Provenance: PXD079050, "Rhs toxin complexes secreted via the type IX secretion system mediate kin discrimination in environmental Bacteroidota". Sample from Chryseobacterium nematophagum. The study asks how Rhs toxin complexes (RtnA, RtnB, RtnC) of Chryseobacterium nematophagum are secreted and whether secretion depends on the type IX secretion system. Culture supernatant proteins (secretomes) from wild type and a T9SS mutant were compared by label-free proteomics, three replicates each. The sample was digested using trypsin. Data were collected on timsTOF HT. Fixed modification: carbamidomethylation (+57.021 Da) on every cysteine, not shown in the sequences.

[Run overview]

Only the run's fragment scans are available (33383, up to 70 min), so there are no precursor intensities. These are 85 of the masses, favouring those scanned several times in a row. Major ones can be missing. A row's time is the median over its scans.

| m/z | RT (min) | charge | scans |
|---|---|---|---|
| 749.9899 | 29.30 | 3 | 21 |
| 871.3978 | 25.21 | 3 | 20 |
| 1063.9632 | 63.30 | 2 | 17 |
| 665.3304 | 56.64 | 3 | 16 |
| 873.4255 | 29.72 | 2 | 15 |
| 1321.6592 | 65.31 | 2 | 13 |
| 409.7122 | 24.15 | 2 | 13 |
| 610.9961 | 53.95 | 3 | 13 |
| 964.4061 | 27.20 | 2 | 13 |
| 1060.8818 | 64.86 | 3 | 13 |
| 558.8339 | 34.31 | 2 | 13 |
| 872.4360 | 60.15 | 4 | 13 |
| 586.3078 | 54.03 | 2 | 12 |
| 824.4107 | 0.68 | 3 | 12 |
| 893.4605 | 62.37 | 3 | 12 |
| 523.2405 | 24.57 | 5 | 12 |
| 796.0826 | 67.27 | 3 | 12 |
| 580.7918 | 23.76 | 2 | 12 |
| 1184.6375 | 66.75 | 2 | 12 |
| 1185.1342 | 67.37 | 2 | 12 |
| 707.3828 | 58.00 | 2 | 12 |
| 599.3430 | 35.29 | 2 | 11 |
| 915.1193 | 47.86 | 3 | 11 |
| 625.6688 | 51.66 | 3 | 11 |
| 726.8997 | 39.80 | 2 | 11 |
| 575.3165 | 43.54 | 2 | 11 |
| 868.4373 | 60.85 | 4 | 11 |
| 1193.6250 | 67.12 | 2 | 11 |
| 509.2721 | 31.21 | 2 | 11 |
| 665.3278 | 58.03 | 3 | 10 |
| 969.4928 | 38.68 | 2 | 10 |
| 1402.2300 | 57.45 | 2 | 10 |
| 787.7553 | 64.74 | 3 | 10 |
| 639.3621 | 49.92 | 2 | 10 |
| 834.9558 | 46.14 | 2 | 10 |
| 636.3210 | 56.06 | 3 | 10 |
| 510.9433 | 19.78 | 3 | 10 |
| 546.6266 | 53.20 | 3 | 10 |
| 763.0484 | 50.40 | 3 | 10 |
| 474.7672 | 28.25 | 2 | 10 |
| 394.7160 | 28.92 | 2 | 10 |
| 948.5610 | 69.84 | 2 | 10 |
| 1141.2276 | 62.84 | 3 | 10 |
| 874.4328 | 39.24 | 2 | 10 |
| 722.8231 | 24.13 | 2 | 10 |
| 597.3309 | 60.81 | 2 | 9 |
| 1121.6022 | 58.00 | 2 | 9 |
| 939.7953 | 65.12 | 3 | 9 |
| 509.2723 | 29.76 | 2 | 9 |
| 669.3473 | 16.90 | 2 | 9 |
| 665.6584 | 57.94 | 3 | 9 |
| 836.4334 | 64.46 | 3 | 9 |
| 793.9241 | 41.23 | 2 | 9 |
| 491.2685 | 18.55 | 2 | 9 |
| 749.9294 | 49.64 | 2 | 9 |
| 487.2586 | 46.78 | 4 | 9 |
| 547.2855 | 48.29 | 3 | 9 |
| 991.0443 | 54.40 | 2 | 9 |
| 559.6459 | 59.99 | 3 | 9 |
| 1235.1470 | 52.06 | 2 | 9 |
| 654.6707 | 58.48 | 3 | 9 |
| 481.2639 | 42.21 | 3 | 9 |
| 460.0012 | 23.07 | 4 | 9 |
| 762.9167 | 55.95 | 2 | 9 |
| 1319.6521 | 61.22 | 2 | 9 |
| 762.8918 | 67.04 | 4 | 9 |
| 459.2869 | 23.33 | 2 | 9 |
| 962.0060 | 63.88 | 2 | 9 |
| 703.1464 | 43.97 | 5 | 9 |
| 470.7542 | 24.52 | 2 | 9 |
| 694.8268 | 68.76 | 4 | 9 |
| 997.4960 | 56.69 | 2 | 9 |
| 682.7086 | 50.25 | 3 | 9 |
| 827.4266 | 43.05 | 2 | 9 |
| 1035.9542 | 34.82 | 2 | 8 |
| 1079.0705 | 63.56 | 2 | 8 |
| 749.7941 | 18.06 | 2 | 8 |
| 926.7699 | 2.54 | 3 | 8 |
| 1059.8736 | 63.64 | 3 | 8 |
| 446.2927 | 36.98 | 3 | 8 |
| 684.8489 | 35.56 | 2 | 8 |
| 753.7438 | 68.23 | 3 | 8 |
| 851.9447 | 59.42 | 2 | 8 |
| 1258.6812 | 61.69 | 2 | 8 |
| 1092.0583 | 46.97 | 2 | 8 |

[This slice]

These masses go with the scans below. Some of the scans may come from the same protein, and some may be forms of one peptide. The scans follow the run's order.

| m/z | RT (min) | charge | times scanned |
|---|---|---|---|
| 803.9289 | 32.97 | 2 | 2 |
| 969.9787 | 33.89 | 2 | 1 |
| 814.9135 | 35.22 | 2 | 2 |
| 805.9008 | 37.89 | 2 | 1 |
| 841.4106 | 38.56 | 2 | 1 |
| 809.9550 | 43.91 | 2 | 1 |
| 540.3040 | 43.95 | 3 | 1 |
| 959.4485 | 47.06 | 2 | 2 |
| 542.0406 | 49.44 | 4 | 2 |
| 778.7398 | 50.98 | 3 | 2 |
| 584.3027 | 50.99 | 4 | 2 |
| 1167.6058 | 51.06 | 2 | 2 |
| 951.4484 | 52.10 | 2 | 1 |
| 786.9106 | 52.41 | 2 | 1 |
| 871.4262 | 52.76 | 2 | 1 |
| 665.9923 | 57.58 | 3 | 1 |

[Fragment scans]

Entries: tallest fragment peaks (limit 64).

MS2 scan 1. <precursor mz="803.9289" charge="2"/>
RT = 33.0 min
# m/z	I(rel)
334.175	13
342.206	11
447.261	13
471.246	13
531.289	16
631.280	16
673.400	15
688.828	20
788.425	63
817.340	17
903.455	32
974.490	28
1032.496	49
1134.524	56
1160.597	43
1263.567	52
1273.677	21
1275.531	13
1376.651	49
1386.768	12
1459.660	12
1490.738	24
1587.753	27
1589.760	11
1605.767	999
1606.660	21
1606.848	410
What each peak is:
mz,ion
531.289,y5
1032.496,y10
1160.597,y11
1273.677,y12
1386.768,y13
334.175,b3
447.261,b4
1606.848,precursor
Best candidate: GYLLKGETVDGAIDR
Estimated probability: 0.90

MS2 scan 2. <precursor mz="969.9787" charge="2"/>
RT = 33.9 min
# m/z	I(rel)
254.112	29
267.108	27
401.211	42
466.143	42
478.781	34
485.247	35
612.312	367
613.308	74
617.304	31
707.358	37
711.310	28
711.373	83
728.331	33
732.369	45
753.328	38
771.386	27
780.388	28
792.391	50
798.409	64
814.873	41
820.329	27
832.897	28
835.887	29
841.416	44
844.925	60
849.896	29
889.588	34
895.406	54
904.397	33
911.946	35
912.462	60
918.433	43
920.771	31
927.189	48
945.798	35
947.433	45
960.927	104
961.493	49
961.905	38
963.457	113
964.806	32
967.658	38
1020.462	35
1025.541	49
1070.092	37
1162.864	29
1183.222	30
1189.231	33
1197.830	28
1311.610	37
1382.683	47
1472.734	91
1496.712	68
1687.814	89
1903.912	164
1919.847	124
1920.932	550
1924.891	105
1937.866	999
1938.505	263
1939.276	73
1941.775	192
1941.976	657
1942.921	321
What each peak is:
mz,ion
401.211,y3
612.312,y5
711.373,y6
798.409,y7
912.462,y8
1025.541,y9
1382.683,y12
1496.712,y13
841.416,y15²⁺
728.331,b7
780.388,y7-H2O
832.897,y15-NH3²⁺
711.310,b7-NH3
Best candidate: EKNANGNWLNSVPNPER
Estimated probability: 0.98

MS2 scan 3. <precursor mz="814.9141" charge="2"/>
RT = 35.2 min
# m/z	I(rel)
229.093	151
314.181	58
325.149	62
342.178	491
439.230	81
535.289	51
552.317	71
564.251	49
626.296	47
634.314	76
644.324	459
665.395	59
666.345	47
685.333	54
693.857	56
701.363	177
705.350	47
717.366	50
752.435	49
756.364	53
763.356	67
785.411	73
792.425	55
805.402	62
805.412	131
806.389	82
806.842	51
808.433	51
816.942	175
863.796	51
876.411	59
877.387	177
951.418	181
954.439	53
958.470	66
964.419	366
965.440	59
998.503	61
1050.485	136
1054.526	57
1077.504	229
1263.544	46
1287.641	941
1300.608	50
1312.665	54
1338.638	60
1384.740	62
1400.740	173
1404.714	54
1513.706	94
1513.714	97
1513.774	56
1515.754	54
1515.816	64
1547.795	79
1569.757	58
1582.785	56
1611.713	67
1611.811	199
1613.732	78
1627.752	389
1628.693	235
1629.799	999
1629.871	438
What each peak is:
mz,ion
705.350,y6
877.387,y8
964.419,y9
1077.504,y10
1287.641,y12
644.324,y12²⁺
1400.740,y13
229.093,b2
342.178,b3
439.230,b4
552.317,b5
665.395,b6
752.435,b7
325.149,b3-NH3
535.289,b5-NH3
792.425,b8-NH3
314.181,a3
806.389,precursor-NH3²⁺
Best candidate: NNIPIISGDENESVK
Estimated probability: 0.99

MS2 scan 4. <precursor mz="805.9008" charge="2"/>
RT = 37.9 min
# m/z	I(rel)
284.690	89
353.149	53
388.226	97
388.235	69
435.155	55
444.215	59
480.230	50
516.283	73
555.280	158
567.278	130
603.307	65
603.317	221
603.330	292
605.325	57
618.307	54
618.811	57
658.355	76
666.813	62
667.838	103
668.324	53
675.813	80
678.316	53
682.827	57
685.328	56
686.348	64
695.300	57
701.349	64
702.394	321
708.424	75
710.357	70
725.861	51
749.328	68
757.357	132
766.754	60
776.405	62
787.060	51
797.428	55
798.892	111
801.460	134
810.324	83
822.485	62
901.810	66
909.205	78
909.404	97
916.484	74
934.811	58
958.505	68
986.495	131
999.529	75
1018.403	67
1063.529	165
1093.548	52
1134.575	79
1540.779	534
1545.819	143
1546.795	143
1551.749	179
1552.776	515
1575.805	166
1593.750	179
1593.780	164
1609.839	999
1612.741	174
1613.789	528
What each peak is:
mz,ion
388.226,y4
516.283,y5
603.317,y6
702.394,y7
801.460,y8
916.484,y9
1063.529,y10
1134.575,y11
618.307,y12²⁺
675.813,y13²⁺
695.300,b6
810.324,b7
909.404,b8
666.813,y13-H2O²⁺
618.811,y12²⁺ iso1
Best candidate: LFDTAM[Oxidation]DVVSQGGVR
Estimated probability: 0.99

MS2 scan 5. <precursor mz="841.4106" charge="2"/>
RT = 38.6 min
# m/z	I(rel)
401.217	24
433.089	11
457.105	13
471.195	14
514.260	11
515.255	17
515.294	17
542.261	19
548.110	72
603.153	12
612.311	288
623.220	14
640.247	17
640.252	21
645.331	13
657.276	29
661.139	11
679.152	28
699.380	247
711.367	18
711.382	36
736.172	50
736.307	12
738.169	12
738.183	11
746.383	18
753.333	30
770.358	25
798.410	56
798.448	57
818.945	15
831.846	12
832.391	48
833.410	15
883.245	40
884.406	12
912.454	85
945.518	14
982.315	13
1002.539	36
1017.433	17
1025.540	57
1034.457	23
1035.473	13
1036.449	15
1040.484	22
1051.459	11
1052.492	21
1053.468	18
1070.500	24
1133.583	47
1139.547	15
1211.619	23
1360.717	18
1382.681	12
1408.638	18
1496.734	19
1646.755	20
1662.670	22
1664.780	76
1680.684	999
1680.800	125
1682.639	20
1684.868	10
Relative to scan 2, the neutral mass is about 257.14 Da lighter. Recurring here: that scan's y3, y5, y6, y7, y8, y9, y12 and y13. Moved by the same mass: scan 2's b7 to 471.195 (b5 here).
What each peak is:
mz,ion
401.217,y3
515.255,y4
612.311,y5
711.382,y6
798.410,y7
912.454,y8
1025.540,y9
1211.619,y10
1382.681,y12
1496.734,y13
471.195,b5
657.276,b6
770.358,b7
884.406,b8
1070.500,b10
640.247,b6-NH3
753.333,b7-NH3
1052.492,b10-H2O
1053.468,b10-NH3
Best candidate: NANGNWLNSVPNPER
Estimated probability: 0.99

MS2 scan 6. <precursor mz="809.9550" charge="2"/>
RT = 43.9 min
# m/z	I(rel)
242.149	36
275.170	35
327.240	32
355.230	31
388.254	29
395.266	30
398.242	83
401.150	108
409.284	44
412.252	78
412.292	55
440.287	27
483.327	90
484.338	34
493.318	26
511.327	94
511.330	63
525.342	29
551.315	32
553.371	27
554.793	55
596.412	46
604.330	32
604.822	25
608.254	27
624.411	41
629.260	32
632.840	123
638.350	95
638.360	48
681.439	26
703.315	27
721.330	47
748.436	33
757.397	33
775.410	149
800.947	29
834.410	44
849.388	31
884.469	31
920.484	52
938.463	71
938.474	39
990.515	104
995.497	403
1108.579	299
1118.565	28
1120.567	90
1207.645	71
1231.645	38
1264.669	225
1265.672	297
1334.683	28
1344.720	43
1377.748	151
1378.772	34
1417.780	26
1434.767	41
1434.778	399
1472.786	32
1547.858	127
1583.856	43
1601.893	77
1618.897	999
What each peak is:
mz,ion
275.170,y2
388.254,y3
551.315,y4
638.350,y5
775.410,y6
938.474,y7
995.497,y8
1108.579,y9
554.793,y9²⁺
1207.645,y10
604.330,y10²⁺
1264.669,y11
632.840,y11²⁺
1377.748,y12
1434.778,y13
1547.858,y14
242.149,b3
355.230,b4
412.252,b5
511.327,b6
624.411,b7
681.439,b8
1231.645,b12
1344.720,b13
1472.786,b14
757.397,y6-H2O
493.318,b6-H2O
327.240,a4
483.327,a6
596.412,a7
800.947,precursor-H2O²⁺
1618.897,precursor
1265.672,y11 iso1
Best candidate: ALGLGVLGYHSYLQK
Estimated probability: 0.99

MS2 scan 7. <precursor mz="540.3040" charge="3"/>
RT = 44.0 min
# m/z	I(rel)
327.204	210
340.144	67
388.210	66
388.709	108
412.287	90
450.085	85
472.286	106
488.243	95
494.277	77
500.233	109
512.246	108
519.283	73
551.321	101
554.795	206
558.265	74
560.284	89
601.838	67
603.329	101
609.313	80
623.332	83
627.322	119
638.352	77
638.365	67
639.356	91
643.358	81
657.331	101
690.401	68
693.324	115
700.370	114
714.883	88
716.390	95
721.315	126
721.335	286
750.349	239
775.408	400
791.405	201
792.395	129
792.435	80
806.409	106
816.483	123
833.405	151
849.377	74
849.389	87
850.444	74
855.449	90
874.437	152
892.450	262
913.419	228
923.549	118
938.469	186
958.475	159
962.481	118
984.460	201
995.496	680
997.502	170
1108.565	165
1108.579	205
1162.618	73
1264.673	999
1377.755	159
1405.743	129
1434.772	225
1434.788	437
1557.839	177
Same neutral mass as scan 6, at another charge and at about the same time. Recurring here: scan 6's y6, y7, y8, y9, y9²⁺, y11, y12 and y13.
What each peak is:
mz,ion
551.321,y4
638.352,y5
775.408,y6
388.210,y6²⁺
938.469,y7
995.496,y8
1108.579,y9
554.795,y9²⁺
1264.673,y11
1377.755,y12
1434.772,y13
327.204,int GLGV
Best candidate: ALGLGVLGYHSYLQK
Estimated probability: 0.99

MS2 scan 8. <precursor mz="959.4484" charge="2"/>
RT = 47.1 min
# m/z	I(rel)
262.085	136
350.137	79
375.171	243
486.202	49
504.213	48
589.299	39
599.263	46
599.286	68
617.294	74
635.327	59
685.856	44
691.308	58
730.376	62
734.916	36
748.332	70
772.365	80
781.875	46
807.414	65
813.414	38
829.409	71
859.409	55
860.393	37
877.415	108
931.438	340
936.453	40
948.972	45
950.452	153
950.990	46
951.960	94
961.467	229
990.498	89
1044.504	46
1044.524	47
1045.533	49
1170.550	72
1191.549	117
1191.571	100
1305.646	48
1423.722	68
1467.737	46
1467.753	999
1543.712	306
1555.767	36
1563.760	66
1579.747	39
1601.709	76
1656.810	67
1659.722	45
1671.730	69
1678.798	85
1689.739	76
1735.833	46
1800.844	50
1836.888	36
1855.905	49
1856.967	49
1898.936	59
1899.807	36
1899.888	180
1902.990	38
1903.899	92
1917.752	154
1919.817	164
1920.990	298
What each peak is:
mz,ion
635.327,y5
807.414,y7
936.453,y8
1170.550,y10
1543.712,y13
772.365,y13²⁺
1656.810,y14
262.085,b2
375.171,b3
748.332,b6
950.452,precursor-H2O²⁺
Best candidate: NM[Oxidation]IPFESFEATQFNAR
Estimated probability: 0.90

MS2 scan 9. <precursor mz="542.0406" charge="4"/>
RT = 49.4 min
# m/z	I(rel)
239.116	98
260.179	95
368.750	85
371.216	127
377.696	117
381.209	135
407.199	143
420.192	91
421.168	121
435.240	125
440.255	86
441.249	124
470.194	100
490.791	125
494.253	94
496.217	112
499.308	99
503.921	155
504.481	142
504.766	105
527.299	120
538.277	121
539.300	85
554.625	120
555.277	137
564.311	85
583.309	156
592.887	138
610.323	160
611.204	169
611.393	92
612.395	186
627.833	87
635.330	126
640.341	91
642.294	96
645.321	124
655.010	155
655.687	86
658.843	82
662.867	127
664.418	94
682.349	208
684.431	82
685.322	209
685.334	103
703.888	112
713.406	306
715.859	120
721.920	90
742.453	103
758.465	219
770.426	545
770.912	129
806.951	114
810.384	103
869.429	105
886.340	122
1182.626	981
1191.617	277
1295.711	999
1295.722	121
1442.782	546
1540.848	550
What each peak is:
mz,ion
611.393,y5
758.465,y6
1182.626,y10
1295.711,y11
1442.782,y12
770.426,y13²⁺
441.249,b4
371.216,y6-NH3²⁺
583.309,y10-NH3²⁺
538.277,b5-NH3
Best candidate: ALQQNAPFIDATHFITHLK
Estimated probability: 0.90

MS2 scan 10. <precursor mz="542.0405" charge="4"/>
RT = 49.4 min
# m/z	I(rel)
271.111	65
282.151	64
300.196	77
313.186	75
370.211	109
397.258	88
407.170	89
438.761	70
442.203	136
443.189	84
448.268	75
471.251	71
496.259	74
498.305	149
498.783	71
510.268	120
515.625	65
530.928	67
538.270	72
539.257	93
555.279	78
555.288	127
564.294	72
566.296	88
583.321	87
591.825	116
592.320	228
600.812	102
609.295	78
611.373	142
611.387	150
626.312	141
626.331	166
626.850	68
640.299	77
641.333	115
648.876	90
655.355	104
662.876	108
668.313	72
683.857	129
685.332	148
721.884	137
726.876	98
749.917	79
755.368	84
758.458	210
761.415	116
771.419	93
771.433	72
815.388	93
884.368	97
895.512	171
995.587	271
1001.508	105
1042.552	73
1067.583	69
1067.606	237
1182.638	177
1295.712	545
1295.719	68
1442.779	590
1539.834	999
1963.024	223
The same precursor as scan 9 and at about the same time. Shared peaks include that scan's y5, y6, y10, y11 and y12.
What each peak is:
mz,ion
397.258,y3
498.305,y4
611.387,y5
758.458,y6
895.512,y7
448.268,y7²⁺
498.783,y8²⁺
1067.606,y9
1182.638,y10
591.825,y10²⁺
1295.712,y11
1442.779,y12
721.884,y12²⁺
1539.834,y13
313.186,b3
555.288,b5
626.331,b6
761.415,y13-H2O²⁺
1963.024,y17-H2O
538.270,b5-NH3
609.295,b6-NH3
1001.508,b18-NH3²⁺
370.211,int LQQ
442.203,int QQNA
Best candidate: ALQQNAPFIDATHFITHLK
Estimated probability: 0.99

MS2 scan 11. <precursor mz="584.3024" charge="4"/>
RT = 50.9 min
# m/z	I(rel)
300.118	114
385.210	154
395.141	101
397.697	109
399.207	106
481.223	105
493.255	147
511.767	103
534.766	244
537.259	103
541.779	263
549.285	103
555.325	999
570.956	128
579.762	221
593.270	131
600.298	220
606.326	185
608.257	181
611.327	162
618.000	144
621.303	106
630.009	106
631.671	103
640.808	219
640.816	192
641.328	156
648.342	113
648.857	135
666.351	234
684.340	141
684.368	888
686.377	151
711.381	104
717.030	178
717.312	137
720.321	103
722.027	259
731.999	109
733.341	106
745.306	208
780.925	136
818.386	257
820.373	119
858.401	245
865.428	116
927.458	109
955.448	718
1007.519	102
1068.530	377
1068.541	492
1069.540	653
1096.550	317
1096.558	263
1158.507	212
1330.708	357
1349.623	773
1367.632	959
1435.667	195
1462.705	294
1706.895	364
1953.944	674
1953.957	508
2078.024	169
What each peak is:
mz,ion
555.325,y5
684.368,y6
1096.558,y10
1706.895,y15
1953.944,y17
722.027,y19³⁺
541.779,y19⁴⁺
666.351,y6-H2O
300.118,int PDS
395.141,int SCF
Best candidate: GLPISCFNVHIPDSIEGITHK
Estimated probability: 0.90

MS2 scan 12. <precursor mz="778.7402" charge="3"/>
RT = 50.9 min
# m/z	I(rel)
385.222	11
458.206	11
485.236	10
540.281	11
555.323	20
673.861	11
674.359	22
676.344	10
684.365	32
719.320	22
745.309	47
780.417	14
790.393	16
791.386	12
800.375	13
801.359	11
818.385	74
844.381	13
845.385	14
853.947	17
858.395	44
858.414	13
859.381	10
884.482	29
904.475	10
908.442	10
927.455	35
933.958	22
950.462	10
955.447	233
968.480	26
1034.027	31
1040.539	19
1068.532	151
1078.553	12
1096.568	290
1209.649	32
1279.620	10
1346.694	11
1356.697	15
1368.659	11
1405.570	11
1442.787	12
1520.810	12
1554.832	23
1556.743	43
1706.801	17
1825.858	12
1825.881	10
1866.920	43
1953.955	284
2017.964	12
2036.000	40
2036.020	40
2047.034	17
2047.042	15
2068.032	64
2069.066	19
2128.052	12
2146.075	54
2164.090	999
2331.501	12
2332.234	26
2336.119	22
The same neutral mass as scan 11, in a different charge state and at about the same time. Recurring here: that scan's y5, y6, y10 and y17.
What each peak is:
mz,ion
385.222,y3
555.323,y5
684.365,y6
884.482,y8
1096.568,y10
1209.649,y11
1346.694,y12
673.861,y12²⁺
780.417,y14²⁺
853.947,y15²⁺
1866.920,y16
933.958,y16²⁺
1953.955,y17
1034.027,y18²⁺
2164.090,y19
1078.553,y10-H2O
540.281,y10-NH3²⁺
968.480,y17-H2O²⁺
2146.075,y19-H2O
458.206,int PISC
719.320,int PISCFN
Best candidate: GLPISCFNVHIPDSIEGITHK
Estimated probability: 0.99

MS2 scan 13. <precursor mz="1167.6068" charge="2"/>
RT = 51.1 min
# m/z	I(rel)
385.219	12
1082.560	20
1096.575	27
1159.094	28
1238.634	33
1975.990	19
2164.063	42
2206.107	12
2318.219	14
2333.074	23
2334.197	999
The same neutral mass as scan 12, at another charge and at about the same time. The peaks in common include that scan's y3, y10 and y19.
What each peak is:
mz,ion
385.219,y3
1096.575,y10
2164.063,y19
1082.560,y19²⁺
1238.634,b11
1159.094,precursor-NH3²⁺
2334.197,precursor
Best candidate: GLPISCFNVHIPDSIEGITHK
Estimated probability: 0.60
Lower-ranked matches: another sequence or form, 0.40

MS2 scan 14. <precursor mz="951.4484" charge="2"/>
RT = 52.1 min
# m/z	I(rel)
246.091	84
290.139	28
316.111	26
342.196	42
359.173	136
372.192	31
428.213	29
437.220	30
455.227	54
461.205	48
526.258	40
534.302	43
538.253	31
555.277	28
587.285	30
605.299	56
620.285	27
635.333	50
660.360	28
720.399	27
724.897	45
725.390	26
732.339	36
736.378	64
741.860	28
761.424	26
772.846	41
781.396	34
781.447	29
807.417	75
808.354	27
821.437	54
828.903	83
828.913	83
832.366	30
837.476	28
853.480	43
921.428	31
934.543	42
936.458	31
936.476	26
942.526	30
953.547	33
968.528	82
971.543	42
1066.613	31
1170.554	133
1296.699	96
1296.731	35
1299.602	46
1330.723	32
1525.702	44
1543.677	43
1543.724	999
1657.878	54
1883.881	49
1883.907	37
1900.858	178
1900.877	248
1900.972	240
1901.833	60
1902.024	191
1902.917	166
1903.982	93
Against scan 8, the neutral mass is about 16.00 Da lighter. Shared peaks include scan 8's y5, y7, y8, y10 and y13. Shifted by that mass: that scan's b2 to 246.091, b3 to 359.173, b6 to 732.339.
What each peak is:
mz,ion
635.333,y5
736.378,y6
807.417,y7
936.458,y8
1170.554,y10
1299.602,y11
1543.724,y13
828.903,y14²⁺
246.091,b2
359.173,b3
732.339,b6
1525.702,y13-H2O
461.205,int PFES
Best candidate: NMIPFESFEATQFNAR
Estimated probability: 0.99

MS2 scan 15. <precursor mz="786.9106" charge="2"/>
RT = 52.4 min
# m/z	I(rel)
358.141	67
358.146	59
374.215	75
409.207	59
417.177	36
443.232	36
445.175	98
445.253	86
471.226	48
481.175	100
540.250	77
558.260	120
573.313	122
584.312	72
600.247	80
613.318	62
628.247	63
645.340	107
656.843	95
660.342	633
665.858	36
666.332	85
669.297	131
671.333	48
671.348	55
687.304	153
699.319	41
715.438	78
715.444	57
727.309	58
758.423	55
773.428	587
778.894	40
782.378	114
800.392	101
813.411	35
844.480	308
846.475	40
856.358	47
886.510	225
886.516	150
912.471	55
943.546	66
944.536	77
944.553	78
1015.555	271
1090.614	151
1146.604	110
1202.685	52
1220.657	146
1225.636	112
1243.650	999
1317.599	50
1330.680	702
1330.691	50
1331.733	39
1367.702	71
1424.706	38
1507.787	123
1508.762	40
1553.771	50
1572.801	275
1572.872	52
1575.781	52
What each peak is:
mz,ion
374.215,y3
445.253,y4
573.313,y5
660.342,y6
773.428,y7
886.510,y8
1015.555,y9
1146.604,y10
1243.650,y11
1330.680,y12
558.260,b5
687.304,b6
800.392,b7
1225.636,y11-H2O
613.318,y11-H2O²⁺
656.843,y12-H2O²⁺
409.207,b4-H2O
540.250,b5-H2O
669.297,b6-H2O
782.378,b7-H2O
1572.801,precursor
358.146,int PME
445.175,int SPME
471.226,int PMEI
584.312,int PMEII
671.348,int PMEIIS
Best candidate: EISPMEIISQAAQR
Estimated probability: 0.99
Probably co-isolated: FGM[Oxidation]EFVELNELVK (2+, m/z 785.89): b4 481.175, b5 628.247, y6 715.438, b6 727.309, y7 844.480, b7 856.358, y8 943.546, y9 1090.614

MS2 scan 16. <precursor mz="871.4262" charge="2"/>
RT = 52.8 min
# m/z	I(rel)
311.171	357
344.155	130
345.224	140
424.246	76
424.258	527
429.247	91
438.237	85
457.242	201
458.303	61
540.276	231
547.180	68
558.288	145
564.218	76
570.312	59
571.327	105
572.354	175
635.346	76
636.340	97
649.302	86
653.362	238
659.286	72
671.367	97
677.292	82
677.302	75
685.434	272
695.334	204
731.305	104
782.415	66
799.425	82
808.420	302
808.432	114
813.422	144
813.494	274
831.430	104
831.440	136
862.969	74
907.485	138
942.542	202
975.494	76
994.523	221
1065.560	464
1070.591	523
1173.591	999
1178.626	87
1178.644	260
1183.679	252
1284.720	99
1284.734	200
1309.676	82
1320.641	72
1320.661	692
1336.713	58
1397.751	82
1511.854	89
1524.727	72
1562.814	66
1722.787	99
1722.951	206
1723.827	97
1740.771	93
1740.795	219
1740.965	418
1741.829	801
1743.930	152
What each peak is:
mz,ion
438.237,y4
695.334,y6
808.420,y7
907.485,y8
994.523,y9
1065.560,y10
1178.644,y11
1309.676,y12
564.218,b6
677.292,b7
547.180,b6-NH3
659.286,b7-H2O
731.305,b8-NH3
649.302,a7
Best candidate: GSSSNMLASVLQEAGYK
Estimated probability: 0.99
Probably co-isolated: TQNLTIQEQLNIGIR (2+, m/z 870.98): b3 344.155, y3 345.224, b4 457.242, b5 558.288, y5 572.354, y6 685.434, y7 813.494, y8 942.542, y9 1070.591, y10 1183.679, y11 1284.734, y13 1511.854

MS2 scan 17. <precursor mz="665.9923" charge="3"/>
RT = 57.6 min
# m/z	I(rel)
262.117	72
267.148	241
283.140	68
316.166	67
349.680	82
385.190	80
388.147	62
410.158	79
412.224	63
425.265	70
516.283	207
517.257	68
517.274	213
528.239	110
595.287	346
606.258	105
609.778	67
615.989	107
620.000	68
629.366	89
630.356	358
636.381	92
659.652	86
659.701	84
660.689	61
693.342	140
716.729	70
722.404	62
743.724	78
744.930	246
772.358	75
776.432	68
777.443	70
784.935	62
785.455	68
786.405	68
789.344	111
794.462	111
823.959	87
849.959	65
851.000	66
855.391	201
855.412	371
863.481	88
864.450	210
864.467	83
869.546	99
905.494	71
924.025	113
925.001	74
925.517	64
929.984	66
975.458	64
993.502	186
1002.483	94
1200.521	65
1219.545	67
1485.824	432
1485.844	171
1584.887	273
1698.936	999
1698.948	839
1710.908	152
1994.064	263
What each peak is: nothing assigned
Best candidate: no reliable match

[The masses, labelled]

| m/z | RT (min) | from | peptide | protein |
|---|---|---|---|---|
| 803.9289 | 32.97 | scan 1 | GYLLKGETVDGAIDR | Ribonucleoside-diphosphate reductase subunit alpha (A0A3M7THH3) |
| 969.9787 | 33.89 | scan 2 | EKNANGNWLNSVPNPER | Extracellular endo-alpha-(1->5)-L-arabinanase C-terminal domain-containing protein (A0A3M7LEZ5) |
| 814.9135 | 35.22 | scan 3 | NNIPIISGDENESVK | Dihydrofolate synthase/folylpolyglutamate synthase (A0A3M7LH17) |
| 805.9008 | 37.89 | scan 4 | LFDTAM[Oxidation]DVVSQGGVR | Ribonucleoside-diphosphate reductase subunit alpha (A0A3M7THH3) |
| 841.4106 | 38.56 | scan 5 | NANGNWLNSVPNPER | Extracellular endo-alpha-(1->5)-L-arabinanase C-terminal domain-containing protein (A0A3M7LEZ5) |
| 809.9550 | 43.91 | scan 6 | ALGLGVLGYHSYLQK | Ribonucleoside-diphosphate reductase subunit alpha (A0A3M7THH3) |
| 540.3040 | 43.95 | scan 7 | ALGLGVLGYHSYLQK | Ribonucleoside-diphosphate reductase subunit alpha (A0A3M7THH3) |
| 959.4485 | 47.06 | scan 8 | NM[Oxidation]IPFESFEATQFNAR | Ribonucleoside-diphosphate reductase subunit alpha (A0A3M7THH3) |
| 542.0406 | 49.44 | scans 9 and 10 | ALQQNAPFIDATHFITHLK | Dihydrofolate synthase/folylpolyglutamate synthase (A0A3M7LH17) |
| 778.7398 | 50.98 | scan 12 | GLPISCFNVHIPDSIEGITHK | Ribonucleoside-diphosphate reductase subunit alpha (A0A3M7THH3) |
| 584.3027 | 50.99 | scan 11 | GLPISCFNVHIPDSIEGITHK | Ribonucleoside-diphosphate reductase subunit alpha (A0A3M7THH3) |
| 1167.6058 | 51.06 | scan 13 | GLPISCFNVHIPDSIEGITHK (uncertain) | Ribonucleoside-diphosphate reductase subunit alpha (A0A3M7THH3), if the peptide is right |
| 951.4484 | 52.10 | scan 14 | NMIPFESFEATQFNAR | Ribonucleoside-diphosphate reductase subunit alpha (A0A3M7THH3) |
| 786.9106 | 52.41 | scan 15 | EISPMEIISQAAQR | Ribonucleoside-diphosphate reductase subunit alpha (A0A3M7THH3) |
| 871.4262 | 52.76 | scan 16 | GSSSNMLASVLQEAGYK | Dihydrofolate synthase/folylpolyglutamate synthase (A0A3M7LH17) |
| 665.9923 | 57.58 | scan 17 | not assigned | - |

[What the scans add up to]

- Scans 1, 4, 6, 7, 8, 11, 12, 14 and 15: 6 peptides of Ribonucleoside-diphosphate reductase subunit alpha (D1631_06770, A0A3M7THH3). These scans cover residues 22-36, 78-98, 141-155, 323-353 and 477-490 of its 552 residues. Scan 13 may belong here too.
- Scans 2 and 5: 2 peptides of Extracellular endo-alpha-(1->5)-L-arabinanase C-terminal domain-containing protein (D1632_10885, A0A3M7LEZ5). These scans cover residues 97-113 of its 123 residues.
- Scans 3, 9, 10 and 16: 3 peptides of Dihydrofolate synthase/folylpolyglutamate synthase (D1632_02385, A0A3M7LH17). These scans cover residues 61-77, 194-208 and 215-233 of its 414 residues.